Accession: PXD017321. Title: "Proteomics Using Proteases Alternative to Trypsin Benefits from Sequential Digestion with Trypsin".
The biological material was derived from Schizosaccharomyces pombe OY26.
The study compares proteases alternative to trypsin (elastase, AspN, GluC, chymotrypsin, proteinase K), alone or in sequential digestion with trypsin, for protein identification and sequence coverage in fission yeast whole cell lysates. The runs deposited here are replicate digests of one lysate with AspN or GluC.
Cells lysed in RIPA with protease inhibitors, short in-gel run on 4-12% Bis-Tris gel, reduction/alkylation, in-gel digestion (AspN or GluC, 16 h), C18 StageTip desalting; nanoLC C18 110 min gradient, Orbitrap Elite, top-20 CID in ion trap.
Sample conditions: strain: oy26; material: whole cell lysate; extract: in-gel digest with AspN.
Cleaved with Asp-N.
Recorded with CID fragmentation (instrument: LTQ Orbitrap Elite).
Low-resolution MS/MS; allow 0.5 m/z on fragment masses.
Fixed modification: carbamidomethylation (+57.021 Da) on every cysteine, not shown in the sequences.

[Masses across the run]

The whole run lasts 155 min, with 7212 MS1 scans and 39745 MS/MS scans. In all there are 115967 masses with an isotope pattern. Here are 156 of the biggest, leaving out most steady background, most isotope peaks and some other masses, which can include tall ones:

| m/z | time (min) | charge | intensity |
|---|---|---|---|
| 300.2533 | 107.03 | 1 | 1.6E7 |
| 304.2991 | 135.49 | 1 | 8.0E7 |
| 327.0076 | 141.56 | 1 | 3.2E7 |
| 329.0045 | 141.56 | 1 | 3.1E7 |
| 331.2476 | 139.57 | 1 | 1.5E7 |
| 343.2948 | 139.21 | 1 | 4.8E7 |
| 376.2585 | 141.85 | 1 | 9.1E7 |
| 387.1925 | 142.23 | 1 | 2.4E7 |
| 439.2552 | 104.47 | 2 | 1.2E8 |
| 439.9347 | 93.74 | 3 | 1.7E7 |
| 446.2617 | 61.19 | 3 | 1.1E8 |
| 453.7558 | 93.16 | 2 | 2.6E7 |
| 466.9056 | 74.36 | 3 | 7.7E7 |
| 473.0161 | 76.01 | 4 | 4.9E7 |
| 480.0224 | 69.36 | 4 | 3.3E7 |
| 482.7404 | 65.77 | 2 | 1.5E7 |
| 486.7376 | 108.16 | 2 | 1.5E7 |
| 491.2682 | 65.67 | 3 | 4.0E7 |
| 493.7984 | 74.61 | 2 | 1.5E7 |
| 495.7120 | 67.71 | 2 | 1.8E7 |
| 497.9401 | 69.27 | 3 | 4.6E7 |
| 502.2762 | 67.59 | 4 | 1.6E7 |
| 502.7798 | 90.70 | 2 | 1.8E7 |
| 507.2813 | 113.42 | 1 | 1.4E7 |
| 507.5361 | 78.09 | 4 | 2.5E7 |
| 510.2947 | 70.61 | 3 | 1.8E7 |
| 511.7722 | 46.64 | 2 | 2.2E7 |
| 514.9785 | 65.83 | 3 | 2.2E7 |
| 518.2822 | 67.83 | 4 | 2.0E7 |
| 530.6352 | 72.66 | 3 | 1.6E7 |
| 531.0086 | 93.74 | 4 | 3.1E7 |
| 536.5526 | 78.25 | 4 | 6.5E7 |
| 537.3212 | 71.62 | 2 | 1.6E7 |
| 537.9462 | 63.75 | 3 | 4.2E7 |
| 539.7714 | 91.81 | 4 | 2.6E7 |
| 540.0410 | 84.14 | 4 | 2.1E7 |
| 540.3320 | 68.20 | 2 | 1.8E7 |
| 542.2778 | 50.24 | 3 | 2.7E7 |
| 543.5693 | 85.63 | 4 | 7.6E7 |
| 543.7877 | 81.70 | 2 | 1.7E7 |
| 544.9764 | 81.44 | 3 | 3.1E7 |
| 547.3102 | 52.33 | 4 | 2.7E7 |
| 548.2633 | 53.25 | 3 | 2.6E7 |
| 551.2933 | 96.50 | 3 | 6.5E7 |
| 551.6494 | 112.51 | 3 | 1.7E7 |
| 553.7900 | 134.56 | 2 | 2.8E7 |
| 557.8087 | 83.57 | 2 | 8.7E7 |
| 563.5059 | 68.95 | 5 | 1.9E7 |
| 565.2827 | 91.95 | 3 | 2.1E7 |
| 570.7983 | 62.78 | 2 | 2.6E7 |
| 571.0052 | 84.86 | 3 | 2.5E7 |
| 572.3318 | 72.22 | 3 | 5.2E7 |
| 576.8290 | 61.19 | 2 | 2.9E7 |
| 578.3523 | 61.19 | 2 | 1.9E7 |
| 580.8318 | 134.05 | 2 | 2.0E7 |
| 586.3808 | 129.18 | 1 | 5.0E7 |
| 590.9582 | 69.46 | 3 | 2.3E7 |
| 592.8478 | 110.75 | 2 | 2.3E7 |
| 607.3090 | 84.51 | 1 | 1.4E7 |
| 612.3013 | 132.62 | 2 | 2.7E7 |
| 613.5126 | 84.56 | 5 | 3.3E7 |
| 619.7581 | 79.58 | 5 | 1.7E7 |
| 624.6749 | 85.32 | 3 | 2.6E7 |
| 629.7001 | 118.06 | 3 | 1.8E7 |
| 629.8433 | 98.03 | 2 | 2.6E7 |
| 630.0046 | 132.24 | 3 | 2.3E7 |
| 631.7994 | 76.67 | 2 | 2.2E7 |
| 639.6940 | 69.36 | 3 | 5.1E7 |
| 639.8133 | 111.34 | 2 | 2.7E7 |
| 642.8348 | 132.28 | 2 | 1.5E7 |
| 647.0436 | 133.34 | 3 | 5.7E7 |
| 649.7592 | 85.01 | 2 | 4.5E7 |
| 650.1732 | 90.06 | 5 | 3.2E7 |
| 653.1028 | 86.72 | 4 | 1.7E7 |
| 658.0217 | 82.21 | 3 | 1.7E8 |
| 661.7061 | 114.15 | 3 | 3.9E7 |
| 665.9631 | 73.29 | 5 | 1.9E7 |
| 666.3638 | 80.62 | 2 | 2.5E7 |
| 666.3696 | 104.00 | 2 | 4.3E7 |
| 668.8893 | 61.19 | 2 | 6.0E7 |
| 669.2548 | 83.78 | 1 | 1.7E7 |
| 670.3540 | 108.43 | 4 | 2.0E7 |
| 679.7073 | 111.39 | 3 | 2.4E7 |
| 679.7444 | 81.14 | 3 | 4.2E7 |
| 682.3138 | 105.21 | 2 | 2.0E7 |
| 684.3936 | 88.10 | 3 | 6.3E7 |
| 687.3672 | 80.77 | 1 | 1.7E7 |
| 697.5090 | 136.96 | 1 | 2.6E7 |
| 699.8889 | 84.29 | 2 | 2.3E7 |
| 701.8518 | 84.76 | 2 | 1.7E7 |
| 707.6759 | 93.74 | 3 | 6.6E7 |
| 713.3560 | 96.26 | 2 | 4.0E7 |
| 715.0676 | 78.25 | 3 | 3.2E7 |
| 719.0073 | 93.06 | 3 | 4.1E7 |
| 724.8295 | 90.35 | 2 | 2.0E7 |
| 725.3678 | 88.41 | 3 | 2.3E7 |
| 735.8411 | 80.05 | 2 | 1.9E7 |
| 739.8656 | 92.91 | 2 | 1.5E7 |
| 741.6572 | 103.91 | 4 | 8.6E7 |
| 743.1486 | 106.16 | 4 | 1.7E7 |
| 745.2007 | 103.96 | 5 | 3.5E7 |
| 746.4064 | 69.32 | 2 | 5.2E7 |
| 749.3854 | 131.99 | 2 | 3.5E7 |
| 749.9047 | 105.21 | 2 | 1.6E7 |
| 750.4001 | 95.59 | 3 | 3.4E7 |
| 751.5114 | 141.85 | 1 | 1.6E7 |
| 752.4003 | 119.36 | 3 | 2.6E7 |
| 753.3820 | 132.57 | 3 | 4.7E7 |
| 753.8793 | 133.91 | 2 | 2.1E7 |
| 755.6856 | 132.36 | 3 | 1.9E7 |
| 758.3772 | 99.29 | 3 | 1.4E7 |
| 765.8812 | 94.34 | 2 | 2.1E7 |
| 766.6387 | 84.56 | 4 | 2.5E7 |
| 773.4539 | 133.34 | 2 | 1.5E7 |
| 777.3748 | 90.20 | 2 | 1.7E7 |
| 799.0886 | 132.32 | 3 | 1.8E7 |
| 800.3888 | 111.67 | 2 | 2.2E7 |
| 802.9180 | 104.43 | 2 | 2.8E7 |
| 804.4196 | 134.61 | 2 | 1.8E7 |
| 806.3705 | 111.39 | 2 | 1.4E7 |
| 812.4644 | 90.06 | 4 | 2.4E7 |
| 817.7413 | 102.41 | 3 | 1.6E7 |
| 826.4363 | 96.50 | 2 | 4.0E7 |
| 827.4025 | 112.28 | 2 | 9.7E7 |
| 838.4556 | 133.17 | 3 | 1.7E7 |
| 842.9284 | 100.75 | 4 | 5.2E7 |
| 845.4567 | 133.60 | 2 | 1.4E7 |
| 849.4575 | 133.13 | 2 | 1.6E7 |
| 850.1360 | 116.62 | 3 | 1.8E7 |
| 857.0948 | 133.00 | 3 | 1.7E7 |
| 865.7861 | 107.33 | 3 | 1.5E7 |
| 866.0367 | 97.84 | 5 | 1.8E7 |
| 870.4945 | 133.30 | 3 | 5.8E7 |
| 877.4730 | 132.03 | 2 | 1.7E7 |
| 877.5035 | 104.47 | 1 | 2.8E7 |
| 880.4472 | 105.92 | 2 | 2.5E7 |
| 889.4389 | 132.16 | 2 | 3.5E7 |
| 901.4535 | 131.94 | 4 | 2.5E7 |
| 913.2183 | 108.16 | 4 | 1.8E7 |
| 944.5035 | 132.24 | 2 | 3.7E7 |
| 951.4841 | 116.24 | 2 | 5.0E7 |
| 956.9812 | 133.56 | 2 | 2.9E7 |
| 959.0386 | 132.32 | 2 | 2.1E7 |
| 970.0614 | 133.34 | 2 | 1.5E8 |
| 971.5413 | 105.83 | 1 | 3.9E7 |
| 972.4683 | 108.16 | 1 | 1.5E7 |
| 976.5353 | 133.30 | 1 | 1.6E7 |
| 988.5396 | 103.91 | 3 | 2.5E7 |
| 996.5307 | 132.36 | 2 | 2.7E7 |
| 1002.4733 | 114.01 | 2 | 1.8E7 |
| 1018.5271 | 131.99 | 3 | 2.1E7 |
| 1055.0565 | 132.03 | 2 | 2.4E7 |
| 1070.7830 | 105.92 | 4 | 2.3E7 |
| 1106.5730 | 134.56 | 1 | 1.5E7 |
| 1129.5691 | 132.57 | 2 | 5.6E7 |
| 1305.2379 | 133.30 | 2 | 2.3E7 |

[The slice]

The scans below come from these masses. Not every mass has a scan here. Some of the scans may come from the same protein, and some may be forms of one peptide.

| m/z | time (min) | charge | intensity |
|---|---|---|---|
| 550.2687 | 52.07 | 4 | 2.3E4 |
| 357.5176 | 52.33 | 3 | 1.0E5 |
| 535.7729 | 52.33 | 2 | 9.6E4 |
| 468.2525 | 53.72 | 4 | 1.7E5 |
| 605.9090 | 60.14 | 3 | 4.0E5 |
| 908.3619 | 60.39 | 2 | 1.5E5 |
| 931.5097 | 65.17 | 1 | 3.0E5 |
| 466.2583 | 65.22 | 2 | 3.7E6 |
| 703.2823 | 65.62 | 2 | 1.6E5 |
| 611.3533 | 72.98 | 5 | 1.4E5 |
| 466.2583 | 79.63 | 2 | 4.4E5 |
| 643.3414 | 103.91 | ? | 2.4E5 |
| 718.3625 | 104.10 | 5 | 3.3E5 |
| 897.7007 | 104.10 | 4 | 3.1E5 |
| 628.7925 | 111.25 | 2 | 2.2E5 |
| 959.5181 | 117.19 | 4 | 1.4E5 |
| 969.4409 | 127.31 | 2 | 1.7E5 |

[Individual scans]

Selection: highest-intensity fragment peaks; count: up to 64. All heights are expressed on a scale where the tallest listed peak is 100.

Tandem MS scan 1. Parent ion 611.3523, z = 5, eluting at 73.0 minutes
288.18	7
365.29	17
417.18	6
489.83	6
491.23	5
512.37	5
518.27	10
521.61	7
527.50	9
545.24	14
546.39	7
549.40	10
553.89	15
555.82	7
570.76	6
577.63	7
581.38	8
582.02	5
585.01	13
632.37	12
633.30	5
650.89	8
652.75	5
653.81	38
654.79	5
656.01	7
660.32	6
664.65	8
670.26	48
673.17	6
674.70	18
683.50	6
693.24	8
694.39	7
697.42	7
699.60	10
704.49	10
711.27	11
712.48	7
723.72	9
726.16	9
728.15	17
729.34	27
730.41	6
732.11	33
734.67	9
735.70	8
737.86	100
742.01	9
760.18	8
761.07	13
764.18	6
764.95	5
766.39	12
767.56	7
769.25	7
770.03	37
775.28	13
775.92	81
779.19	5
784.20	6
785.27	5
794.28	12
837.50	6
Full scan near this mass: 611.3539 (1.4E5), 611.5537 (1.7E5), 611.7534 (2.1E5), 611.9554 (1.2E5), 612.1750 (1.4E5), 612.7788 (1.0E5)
Best candidate: DKRIVKQLKNNELFNRLTLPSQELR, 90%
Source protein: Uncharacterized RNA-binding protein C126.11c (SPCC126.11c, O94403)
Fragment ions: y2 = 288.18; y6++ = 365.29; y3 = 417.18; y4 = 545.24; y5 = 632.37; y5 iso1 = 633.30; y6-H2O = 711.27; y6 = 729.34; y6 iso1 = 730.41; y12++ or b18+++ = 737.86; y13++ = 794.28

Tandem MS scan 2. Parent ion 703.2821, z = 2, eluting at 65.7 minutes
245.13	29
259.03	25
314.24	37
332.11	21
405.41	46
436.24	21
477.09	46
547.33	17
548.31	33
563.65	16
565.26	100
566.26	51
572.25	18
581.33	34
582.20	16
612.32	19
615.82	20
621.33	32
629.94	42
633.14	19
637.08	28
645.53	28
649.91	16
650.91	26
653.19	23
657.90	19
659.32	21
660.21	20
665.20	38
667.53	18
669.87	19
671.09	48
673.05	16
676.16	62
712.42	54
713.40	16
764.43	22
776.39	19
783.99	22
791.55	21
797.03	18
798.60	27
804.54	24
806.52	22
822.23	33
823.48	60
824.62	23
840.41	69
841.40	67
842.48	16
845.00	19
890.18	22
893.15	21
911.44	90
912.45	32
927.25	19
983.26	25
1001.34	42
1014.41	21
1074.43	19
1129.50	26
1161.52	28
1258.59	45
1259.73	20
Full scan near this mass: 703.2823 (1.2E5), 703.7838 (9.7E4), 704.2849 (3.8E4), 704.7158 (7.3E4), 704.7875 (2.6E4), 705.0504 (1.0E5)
Best candidate: DESYAQFCKEE, 99%
Source protein: Putative glycine cleavage system H protein, mitochondrial (gcv3, Q9HDV9)
Fragment ions: b2 = 245.13; b3-H2O = 314.24; b3 = 332.11; y3 = 405.41; y4-H2O = 547.33; y4 = 565.26; y9++ = 581.33; b10++ = 629.94; y5 = 712.42; y5 iso1 = 713.40; y6 = 840.41; y7 = 911.44; y7 iso1 = 912.45; b8 = 1001.34; y8 = 1074.43; b9 = 1129.50; y9 = 1161.52; b10 = 1258.59; b10 iso1 = 1259.73

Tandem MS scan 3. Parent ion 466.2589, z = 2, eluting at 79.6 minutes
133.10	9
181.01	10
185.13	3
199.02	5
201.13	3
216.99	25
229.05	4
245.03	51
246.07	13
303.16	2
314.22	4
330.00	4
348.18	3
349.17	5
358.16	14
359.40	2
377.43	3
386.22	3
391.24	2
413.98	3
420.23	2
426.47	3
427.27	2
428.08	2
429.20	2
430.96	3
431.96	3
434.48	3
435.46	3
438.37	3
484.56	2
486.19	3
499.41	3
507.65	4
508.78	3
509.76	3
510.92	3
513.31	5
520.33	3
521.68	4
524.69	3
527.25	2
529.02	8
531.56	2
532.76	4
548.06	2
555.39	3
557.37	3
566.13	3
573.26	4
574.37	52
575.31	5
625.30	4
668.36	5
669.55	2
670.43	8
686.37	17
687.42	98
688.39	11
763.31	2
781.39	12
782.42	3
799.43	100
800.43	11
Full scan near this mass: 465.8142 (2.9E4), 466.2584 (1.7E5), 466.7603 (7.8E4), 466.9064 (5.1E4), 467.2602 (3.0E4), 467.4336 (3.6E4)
Best candidate: DELKSLLN, 99%
Source protein: Putative glycine cleavage system H protein, mitochondrial (gcv3, Q9HDV9)
Fragment ions: y1 = 133.10; a2 = 216.99; y2-NH3 = 229.05; b2 = 245.03; b3 = 358.16; y4-NH3 = 429.20; b4 = 486.19; b5 = 573.26; y5 = 574.37; y5 iso1 = 575.31; b6-H2O = 668.36; b6-H2O iso1 = 669.55; y6-NH3 = 670.43; b6 = 686.37; y6 = 687.42; y6 iso1 = 688.39; b7-H2O = 781.39; b7 = 799.43; b7 iso1 = 800.43

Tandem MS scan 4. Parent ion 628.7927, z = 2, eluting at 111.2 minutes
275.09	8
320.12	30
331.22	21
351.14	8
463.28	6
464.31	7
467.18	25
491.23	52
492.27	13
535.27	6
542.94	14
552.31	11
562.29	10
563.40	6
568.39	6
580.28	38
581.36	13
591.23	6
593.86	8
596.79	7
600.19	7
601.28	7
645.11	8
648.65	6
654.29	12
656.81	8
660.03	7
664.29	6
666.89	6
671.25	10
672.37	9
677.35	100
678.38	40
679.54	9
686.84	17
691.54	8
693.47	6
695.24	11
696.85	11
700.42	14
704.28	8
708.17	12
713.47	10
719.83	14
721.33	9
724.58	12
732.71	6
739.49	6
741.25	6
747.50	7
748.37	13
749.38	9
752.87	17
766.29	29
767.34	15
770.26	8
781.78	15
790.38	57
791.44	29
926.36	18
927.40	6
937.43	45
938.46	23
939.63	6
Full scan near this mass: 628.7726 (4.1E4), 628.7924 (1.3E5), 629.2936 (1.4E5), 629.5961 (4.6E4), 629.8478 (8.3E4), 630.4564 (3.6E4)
Best candidate: DGFFLWCPSK, 99%
Source protein: ERAD-associated E3 ubiquitin-protein ligase doa10 (doa10, O60103)
Fragment ions: b3 = 320.12; y3 = 331.22; b4 = 467.18; y4 = 491.23; y4 iso1 = 492.27; y8++ = 542.94; a5 = 552.31; b5-H2O = 562.29; b5 = 580.28; b5 iso1 = 581.36; y5 = 677.35; y5 iso1 = 678.38; b6-H2O = 748.37; b6 = 766.29; b6 iso1 = 767.34; y6 = 790.38; y6 iso1 = 791.44; b7 = 926.36; b7 iso1 = 927.40; y7 = 937.43; y7 iso1 = 938.46

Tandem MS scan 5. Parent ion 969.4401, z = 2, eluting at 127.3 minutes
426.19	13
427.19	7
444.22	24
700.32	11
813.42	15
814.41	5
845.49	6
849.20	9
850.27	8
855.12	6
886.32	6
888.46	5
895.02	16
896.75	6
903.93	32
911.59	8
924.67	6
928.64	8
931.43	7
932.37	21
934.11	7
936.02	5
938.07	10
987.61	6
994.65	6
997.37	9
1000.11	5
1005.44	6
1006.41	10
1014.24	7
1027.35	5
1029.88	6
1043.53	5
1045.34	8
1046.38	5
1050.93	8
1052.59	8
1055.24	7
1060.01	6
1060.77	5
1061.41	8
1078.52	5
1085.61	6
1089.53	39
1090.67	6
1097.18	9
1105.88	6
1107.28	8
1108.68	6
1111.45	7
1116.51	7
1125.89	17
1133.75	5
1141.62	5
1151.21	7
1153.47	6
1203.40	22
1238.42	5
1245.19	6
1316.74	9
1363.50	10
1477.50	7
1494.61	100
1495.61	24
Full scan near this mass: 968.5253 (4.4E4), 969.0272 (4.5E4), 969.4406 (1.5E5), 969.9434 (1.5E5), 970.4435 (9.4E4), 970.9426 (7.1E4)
Best candidate: DEDLARLFENCMPNTL, 99%
Source protein: Meiotically up-regulated gene 157 protein (mug157, Q10449)
Fragment ions: y4-H2O = 426.19; y4 = 444.22; b6 = 700.32; b7 = 813.42; b7 iso1 = 814.41; y7 = 849.20; b15-H2O++ = 895.02; b15++ = 903.93; b9 = 1089.53; b9 iso1 = 1090.67; b10 = 1203.40; b11 = 1363.50; b12-NH3 = 1477.50; b12 = 1494.61; b12 iso1 = 1495.61

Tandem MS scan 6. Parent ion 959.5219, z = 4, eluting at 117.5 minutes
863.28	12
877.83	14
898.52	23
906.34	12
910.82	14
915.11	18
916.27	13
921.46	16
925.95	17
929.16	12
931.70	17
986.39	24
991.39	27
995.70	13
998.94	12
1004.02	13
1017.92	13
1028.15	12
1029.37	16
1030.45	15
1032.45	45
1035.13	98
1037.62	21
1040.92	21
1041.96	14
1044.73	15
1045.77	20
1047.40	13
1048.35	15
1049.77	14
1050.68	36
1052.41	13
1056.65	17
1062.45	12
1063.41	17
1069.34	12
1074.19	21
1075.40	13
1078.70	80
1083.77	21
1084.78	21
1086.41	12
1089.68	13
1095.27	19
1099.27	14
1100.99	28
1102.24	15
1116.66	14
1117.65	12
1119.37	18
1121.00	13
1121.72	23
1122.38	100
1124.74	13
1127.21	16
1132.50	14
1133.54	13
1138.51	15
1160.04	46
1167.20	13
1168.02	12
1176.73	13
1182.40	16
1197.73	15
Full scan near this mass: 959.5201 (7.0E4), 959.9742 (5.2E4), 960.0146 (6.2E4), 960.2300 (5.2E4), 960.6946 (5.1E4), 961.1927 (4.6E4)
Best candidate: no peptide assigned

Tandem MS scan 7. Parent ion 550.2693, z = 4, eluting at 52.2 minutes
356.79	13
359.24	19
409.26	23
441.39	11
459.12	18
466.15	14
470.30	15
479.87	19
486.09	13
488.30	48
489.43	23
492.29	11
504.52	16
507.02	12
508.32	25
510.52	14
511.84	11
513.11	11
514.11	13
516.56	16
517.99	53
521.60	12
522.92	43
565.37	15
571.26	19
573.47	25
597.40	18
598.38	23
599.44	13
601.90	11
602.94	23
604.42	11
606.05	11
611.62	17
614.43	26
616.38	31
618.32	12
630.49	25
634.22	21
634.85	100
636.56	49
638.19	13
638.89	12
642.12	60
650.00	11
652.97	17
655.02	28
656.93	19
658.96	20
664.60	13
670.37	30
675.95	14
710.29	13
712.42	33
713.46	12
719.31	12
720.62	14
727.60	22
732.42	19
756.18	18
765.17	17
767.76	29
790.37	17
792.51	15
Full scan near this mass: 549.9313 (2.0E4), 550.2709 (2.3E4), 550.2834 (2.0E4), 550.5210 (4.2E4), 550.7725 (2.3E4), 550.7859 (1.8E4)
Best candidate: DCMVMHRKAPINEQEALR, 99%
Source protein: Uncharacterized kinase C3H5.11 (SPAC3H5.11, Q6LA56)
Fragment ions: y3 = 359.24; y4 = 488.30; y5 = 616.38; y11++ = 634.85; y16+++ = 642.12; b11++ = 670.37; b12++ = 727.60

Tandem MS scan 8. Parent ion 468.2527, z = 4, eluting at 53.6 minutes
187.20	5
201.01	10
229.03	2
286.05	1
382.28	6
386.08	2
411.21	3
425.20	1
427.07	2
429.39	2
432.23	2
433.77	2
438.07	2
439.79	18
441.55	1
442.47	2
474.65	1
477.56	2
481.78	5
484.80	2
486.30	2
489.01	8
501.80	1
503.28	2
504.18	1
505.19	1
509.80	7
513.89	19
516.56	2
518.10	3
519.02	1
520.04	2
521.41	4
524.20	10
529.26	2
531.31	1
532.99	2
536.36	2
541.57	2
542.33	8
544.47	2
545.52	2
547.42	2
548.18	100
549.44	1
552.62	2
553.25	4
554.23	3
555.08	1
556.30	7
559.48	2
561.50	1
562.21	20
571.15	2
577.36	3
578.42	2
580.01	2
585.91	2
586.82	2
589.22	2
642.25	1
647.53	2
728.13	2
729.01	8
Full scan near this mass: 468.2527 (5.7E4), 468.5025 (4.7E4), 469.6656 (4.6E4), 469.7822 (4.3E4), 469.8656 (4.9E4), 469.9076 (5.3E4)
Best candidate: DLGYKCKLEPLKTHPA, 99%
Source protein: Signal recognition particle sec65 subunit (sec65, O94407)
Fragment ions: y2 = 187.20; a2 = 201.01; y7++ = 382.28; y14+++ = 548.18; y5 = 553.25; b14+++ = 562.21; b5 = 577.36; y11++ = 647.53

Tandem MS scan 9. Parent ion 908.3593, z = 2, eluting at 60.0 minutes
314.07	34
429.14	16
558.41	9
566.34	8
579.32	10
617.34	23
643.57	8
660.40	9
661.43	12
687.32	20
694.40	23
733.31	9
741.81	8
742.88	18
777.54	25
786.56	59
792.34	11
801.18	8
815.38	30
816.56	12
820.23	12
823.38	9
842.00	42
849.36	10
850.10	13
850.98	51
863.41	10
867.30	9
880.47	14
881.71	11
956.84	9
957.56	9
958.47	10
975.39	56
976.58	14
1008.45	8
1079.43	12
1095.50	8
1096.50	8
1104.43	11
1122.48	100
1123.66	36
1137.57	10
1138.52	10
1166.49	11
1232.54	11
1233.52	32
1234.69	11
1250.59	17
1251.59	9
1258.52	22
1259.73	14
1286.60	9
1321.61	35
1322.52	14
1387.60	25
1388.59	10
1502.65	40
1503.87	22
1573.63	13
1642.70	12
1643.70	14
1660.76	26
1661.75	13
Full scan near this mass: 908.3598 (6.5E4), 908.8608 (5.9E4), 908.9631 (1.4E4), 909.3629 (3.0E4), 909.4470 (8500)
Relative to scan 2, this peptide measures about 410.15 Da heavier. Recurring here: that scan's b10. Moved by the same mass: scan 2's y3 to 815.38 (y7 here), y4 to 975.39 (y8 here), y5 to 1122.48 (y9 here), y6 to 1250.59 (y10 here), y7 to 1321.61 (y11 here).
Best candidate: DESYAQFCKEEDASH, 99%
Source protein: Putative glycine cleavage system H protein, mitochondrial (gcv3, Q9HDV9)
Fragment ions: y3 or b3-H2O = 314.07; y4 = 429.14; y5 = 558.41; b5 = 566.34; y11++ = 661.43; y6 = 687.32; b6 = 694.40; y12++ or b12-H2O++ = 742.88; y13-H2O++ = 777.54; y13++ = 786.56; y7 = 815.38; y7 iso1 = 816.56; b7-H2O = 823.38; y14-H2O++ = 842.00; y14++ = 850.98; y8 = 975.39; y8 iso1 = 976.58; y9 = 1122.48; y9 iso1 = 1123.66; y10-H2O = 1232.54; y10-NH3 = 1233.52; y10-NH3 iso1 = 1234.69; y10 = 1250.59; y10 iso1 = 1251.59; b10 = 1258.52; y11 = 1321.61; y11 iso1 = 1322.52; b11 = 1387.60; b11 iso1 = 1388.59; b12 = 1502.65; b13 = 1573.63; b14-H2O = 1642.70; b14-NH3 = 1643.70; b14 = 1660.76; b14 iso1 = 1661.75

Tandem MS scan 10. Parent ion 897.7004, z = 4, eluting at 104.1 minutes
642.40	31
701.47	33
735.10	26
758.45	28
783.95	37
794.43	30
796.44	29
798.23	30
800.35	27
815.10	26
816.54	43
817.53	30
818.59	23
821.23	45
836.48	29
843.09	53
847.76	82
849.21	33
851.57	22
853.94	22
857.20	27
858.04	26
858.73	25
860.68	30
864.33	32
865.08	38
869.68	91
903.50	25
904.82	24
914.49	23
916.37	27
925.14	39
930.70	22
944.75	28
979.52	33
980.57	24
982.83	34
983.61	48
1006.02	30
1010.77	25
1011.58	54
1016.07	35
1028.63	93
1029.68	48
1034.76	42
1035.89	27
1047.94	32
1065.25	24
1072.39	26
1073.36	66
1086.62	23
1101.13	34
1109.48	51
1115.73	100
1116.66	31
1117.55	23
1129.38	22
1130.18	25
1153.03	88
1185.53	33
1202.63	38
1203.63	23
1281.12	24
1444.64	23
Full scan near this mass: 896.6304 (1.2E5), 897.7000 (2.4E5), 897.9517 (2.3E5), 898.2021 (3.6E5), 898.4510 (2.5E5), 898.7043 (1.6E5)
Best candidate: DSPDKVSSSPEEEGWICKIKLSSPDELKSLLN, 99%
Source protein: Putative glycine cleavage system H protein, mitochondrial (gcv3, Q9HDV9)
Fragment ions: b6 = 642.40; b21+++ = 796.44; y7 = 816.54; b9 = 903.50; y24+++ or b25+++ = 925.14; y17++ = 979.52; y9 = 1028.63; y9 iso1 = 1029.68; y19++ = 1101.13; y10 = 1115.73; y10 iso1 = 1116.66; b11 or y30+++ = 1129.38; y11 = 1202.63; y11 iso1 = 1203.63; b14 = 1444.64

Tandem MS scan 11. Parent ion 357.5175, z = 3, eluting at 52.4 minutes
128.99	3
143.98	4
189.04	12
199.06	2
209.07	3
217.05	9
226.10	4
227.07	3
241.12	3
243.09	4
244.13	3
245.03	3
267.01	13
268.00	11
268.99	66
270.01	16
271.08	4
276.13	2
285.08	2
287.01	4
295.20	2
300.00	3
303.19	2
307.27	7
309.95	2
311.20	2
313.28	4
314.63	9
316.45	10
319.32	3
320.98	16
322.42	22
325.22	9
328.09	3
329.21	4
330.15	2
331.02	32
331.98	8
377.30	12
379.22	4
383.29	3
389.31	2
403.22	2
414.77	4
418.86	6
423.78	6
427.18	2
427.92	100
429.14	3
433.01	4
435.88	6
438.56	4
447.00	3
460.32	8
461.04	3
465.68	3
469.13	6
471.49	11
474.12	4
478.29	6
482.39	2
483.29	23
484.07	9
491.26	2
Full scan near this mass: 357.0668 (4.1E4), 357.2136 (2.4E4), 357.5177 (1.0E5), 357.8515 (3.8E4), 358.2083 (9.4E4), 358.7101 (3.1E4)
Best candidate: DTTIRWHAA, 99%
Source protein: Meiotically up-regulated gene 157 protein (mug157, Q10449)
Fragment ions: a2 = 189.04; b2 = 217.05; y5++ = 320.98; y6++ = 377.30; y7++ = 427.92

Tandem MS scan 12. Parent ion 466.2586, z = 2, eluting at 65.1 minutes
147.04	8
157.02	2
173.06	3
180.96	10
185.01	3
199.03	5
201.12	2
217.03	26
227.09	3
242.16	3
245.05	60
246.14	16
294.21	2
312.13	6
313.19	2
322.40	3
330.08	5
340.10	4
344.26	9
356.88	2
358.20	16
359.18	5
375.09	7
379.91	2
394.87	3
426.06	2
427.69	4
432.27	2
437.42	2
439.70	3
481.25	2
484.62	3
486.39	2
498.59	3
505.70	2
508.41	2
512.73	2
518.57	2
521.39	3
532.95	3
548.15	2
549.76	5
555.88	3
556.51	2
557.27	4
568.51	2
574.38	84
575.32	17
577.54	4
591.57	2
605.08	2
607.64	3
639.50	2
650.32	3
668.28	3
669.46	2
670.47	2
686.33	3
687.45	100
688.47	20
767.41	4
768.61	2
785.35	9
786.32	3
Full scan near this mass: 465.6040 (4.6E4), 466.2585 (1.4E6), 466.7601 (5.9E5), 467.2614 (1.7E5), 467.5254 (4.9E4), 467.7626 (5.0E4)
Best candidate: DEIQSIVK, 90%
Fragment ions: y1 = 147.04; a2 = 217.03; b2-H2O = 227.09; b2 = 245.05; y2 = 246.14; a3 = 330.08; b3-H2O = 340.10; y6++ = 344.26; b3 = 358.20; y5-NH3 = 557.27; y5 = 574.38; y5 iso1 = 575.32; b6-H2O = 668.28; y6-NH3 = 670.47; b6 = 686.33; y6 = 687.45; y6 iso1 = 688.47; b7-H2O = 767.41; b7-H2O iso1 = 768.61; b7 = 785.35; b7 iso1 = 786.32

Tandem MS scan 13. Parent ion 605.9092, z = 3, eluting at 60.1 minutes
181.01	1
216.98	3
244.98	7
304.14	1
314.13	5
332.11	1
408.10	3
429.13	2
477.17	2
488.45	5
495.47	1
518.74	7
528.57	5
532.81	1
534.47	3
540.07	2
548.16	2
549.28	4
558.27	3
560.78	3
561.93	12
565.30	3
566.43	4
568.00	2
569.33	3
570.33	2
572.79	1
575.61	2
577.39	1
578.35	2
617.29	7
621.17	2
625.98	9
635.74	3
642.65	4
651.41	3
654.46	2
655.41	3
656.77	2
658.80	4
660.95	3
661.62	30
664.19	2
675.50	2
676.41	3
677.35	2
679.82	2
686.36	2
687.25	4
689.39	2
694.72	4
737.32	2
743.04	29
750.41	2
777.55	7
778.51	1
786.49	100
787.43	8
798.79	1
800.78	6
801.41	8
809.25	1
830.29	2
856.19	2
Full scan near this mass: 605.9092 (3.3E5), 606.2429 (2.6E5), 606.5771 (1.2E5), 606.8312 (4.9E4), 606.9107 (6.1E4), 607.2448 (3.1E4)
Same neutral mass as scan 9, in a different charge state and at about the same time. Shared peaks include scan 9's b5, y4, y5, y6, y11++ and y13++.
Best candidate: DESYAQFCKEEDASH, 99%
Source protein: Putative glycine cleavage system H protein, mitochondrial (gcv3, Q9HDV9)
Fragment ions: b2 = 244.98; y4 = 429.13; b4-H2O = 477.17; y8++ = 488.45; y5 = 558.27; y9++ = 561.93; b9++ = 565.30; b5 = 566.43; y10++ = 625.98; y11++ = 661.62; y6 = 687.25; y12++ or b12-H2O++ = 743.04; y13++ = 786.49

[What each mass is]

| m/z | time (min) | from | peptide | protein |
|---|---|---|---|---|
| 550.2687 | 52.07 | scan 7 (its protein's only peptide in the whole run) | DCMVMHRKAPINEQEALR | SPAC3H5.11 (rests on one peptide) |
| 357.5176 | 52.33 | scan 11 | DTTIRWHAA | mug157 |
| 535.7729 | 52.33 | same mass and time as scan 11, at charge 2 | DTTIRWHAA | mug157 |
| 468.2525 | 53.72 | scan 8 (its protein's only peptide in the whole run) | DLGYKCKLEPLKTHPA | sec65 (rests on one peptide) |
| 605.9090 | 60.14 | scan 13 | DESYAQFCKEEDASH | gcv3 |
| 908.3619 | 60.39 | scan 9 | DESYAQFCKEEDASH | gcv3 |
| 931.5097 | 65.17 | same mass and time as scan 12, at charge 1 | DEIQSIVK | - |
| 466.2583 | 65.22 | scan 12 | DEIQSIVK | - |
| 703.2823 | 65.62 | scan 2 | DESYAQFCKEE | gcv3 |
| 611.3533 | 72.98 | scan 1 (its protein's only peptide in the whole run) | DKRIVKQLKNNELFNRLTLPSQELR | SPCC126.11c (rests on one peptide) |
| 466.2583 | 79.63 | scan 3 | DELKSLLN | gcv3 |
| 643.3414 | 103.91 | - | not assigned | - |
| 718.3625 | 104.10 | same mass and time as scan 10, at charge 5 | DSPDKVSSSPEEEGWICKIKLSSPDELKSLLN | gcv3 |
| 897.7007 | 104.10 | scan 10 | DSPDKVSSSPEEEGWICKIKLSSPDELKSLLN | gcv3 |
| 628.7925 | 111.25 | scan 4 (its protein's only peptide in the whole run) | DGFFLWCPSK | doa10 (rests on one peptide) |
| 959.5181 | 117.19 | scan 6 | not assigned | - |
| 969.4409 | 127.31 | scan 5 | DEDLARLFENCMPNTL | mug157 |

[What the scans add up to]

- Scans 2, 3, 9, 10 and 13: 4 peptides of Putative glycine cleavage system H protein, mitochondrial (gcv3, Q9HDV9). These scans cover residues 123-169 of its 169 residues.
- Scans 5 and 11: 2 peptides of Meiotically up-regulated gene 157 protein (mug157, Q10449). These scans cover residues 77-101 of its 509 residues.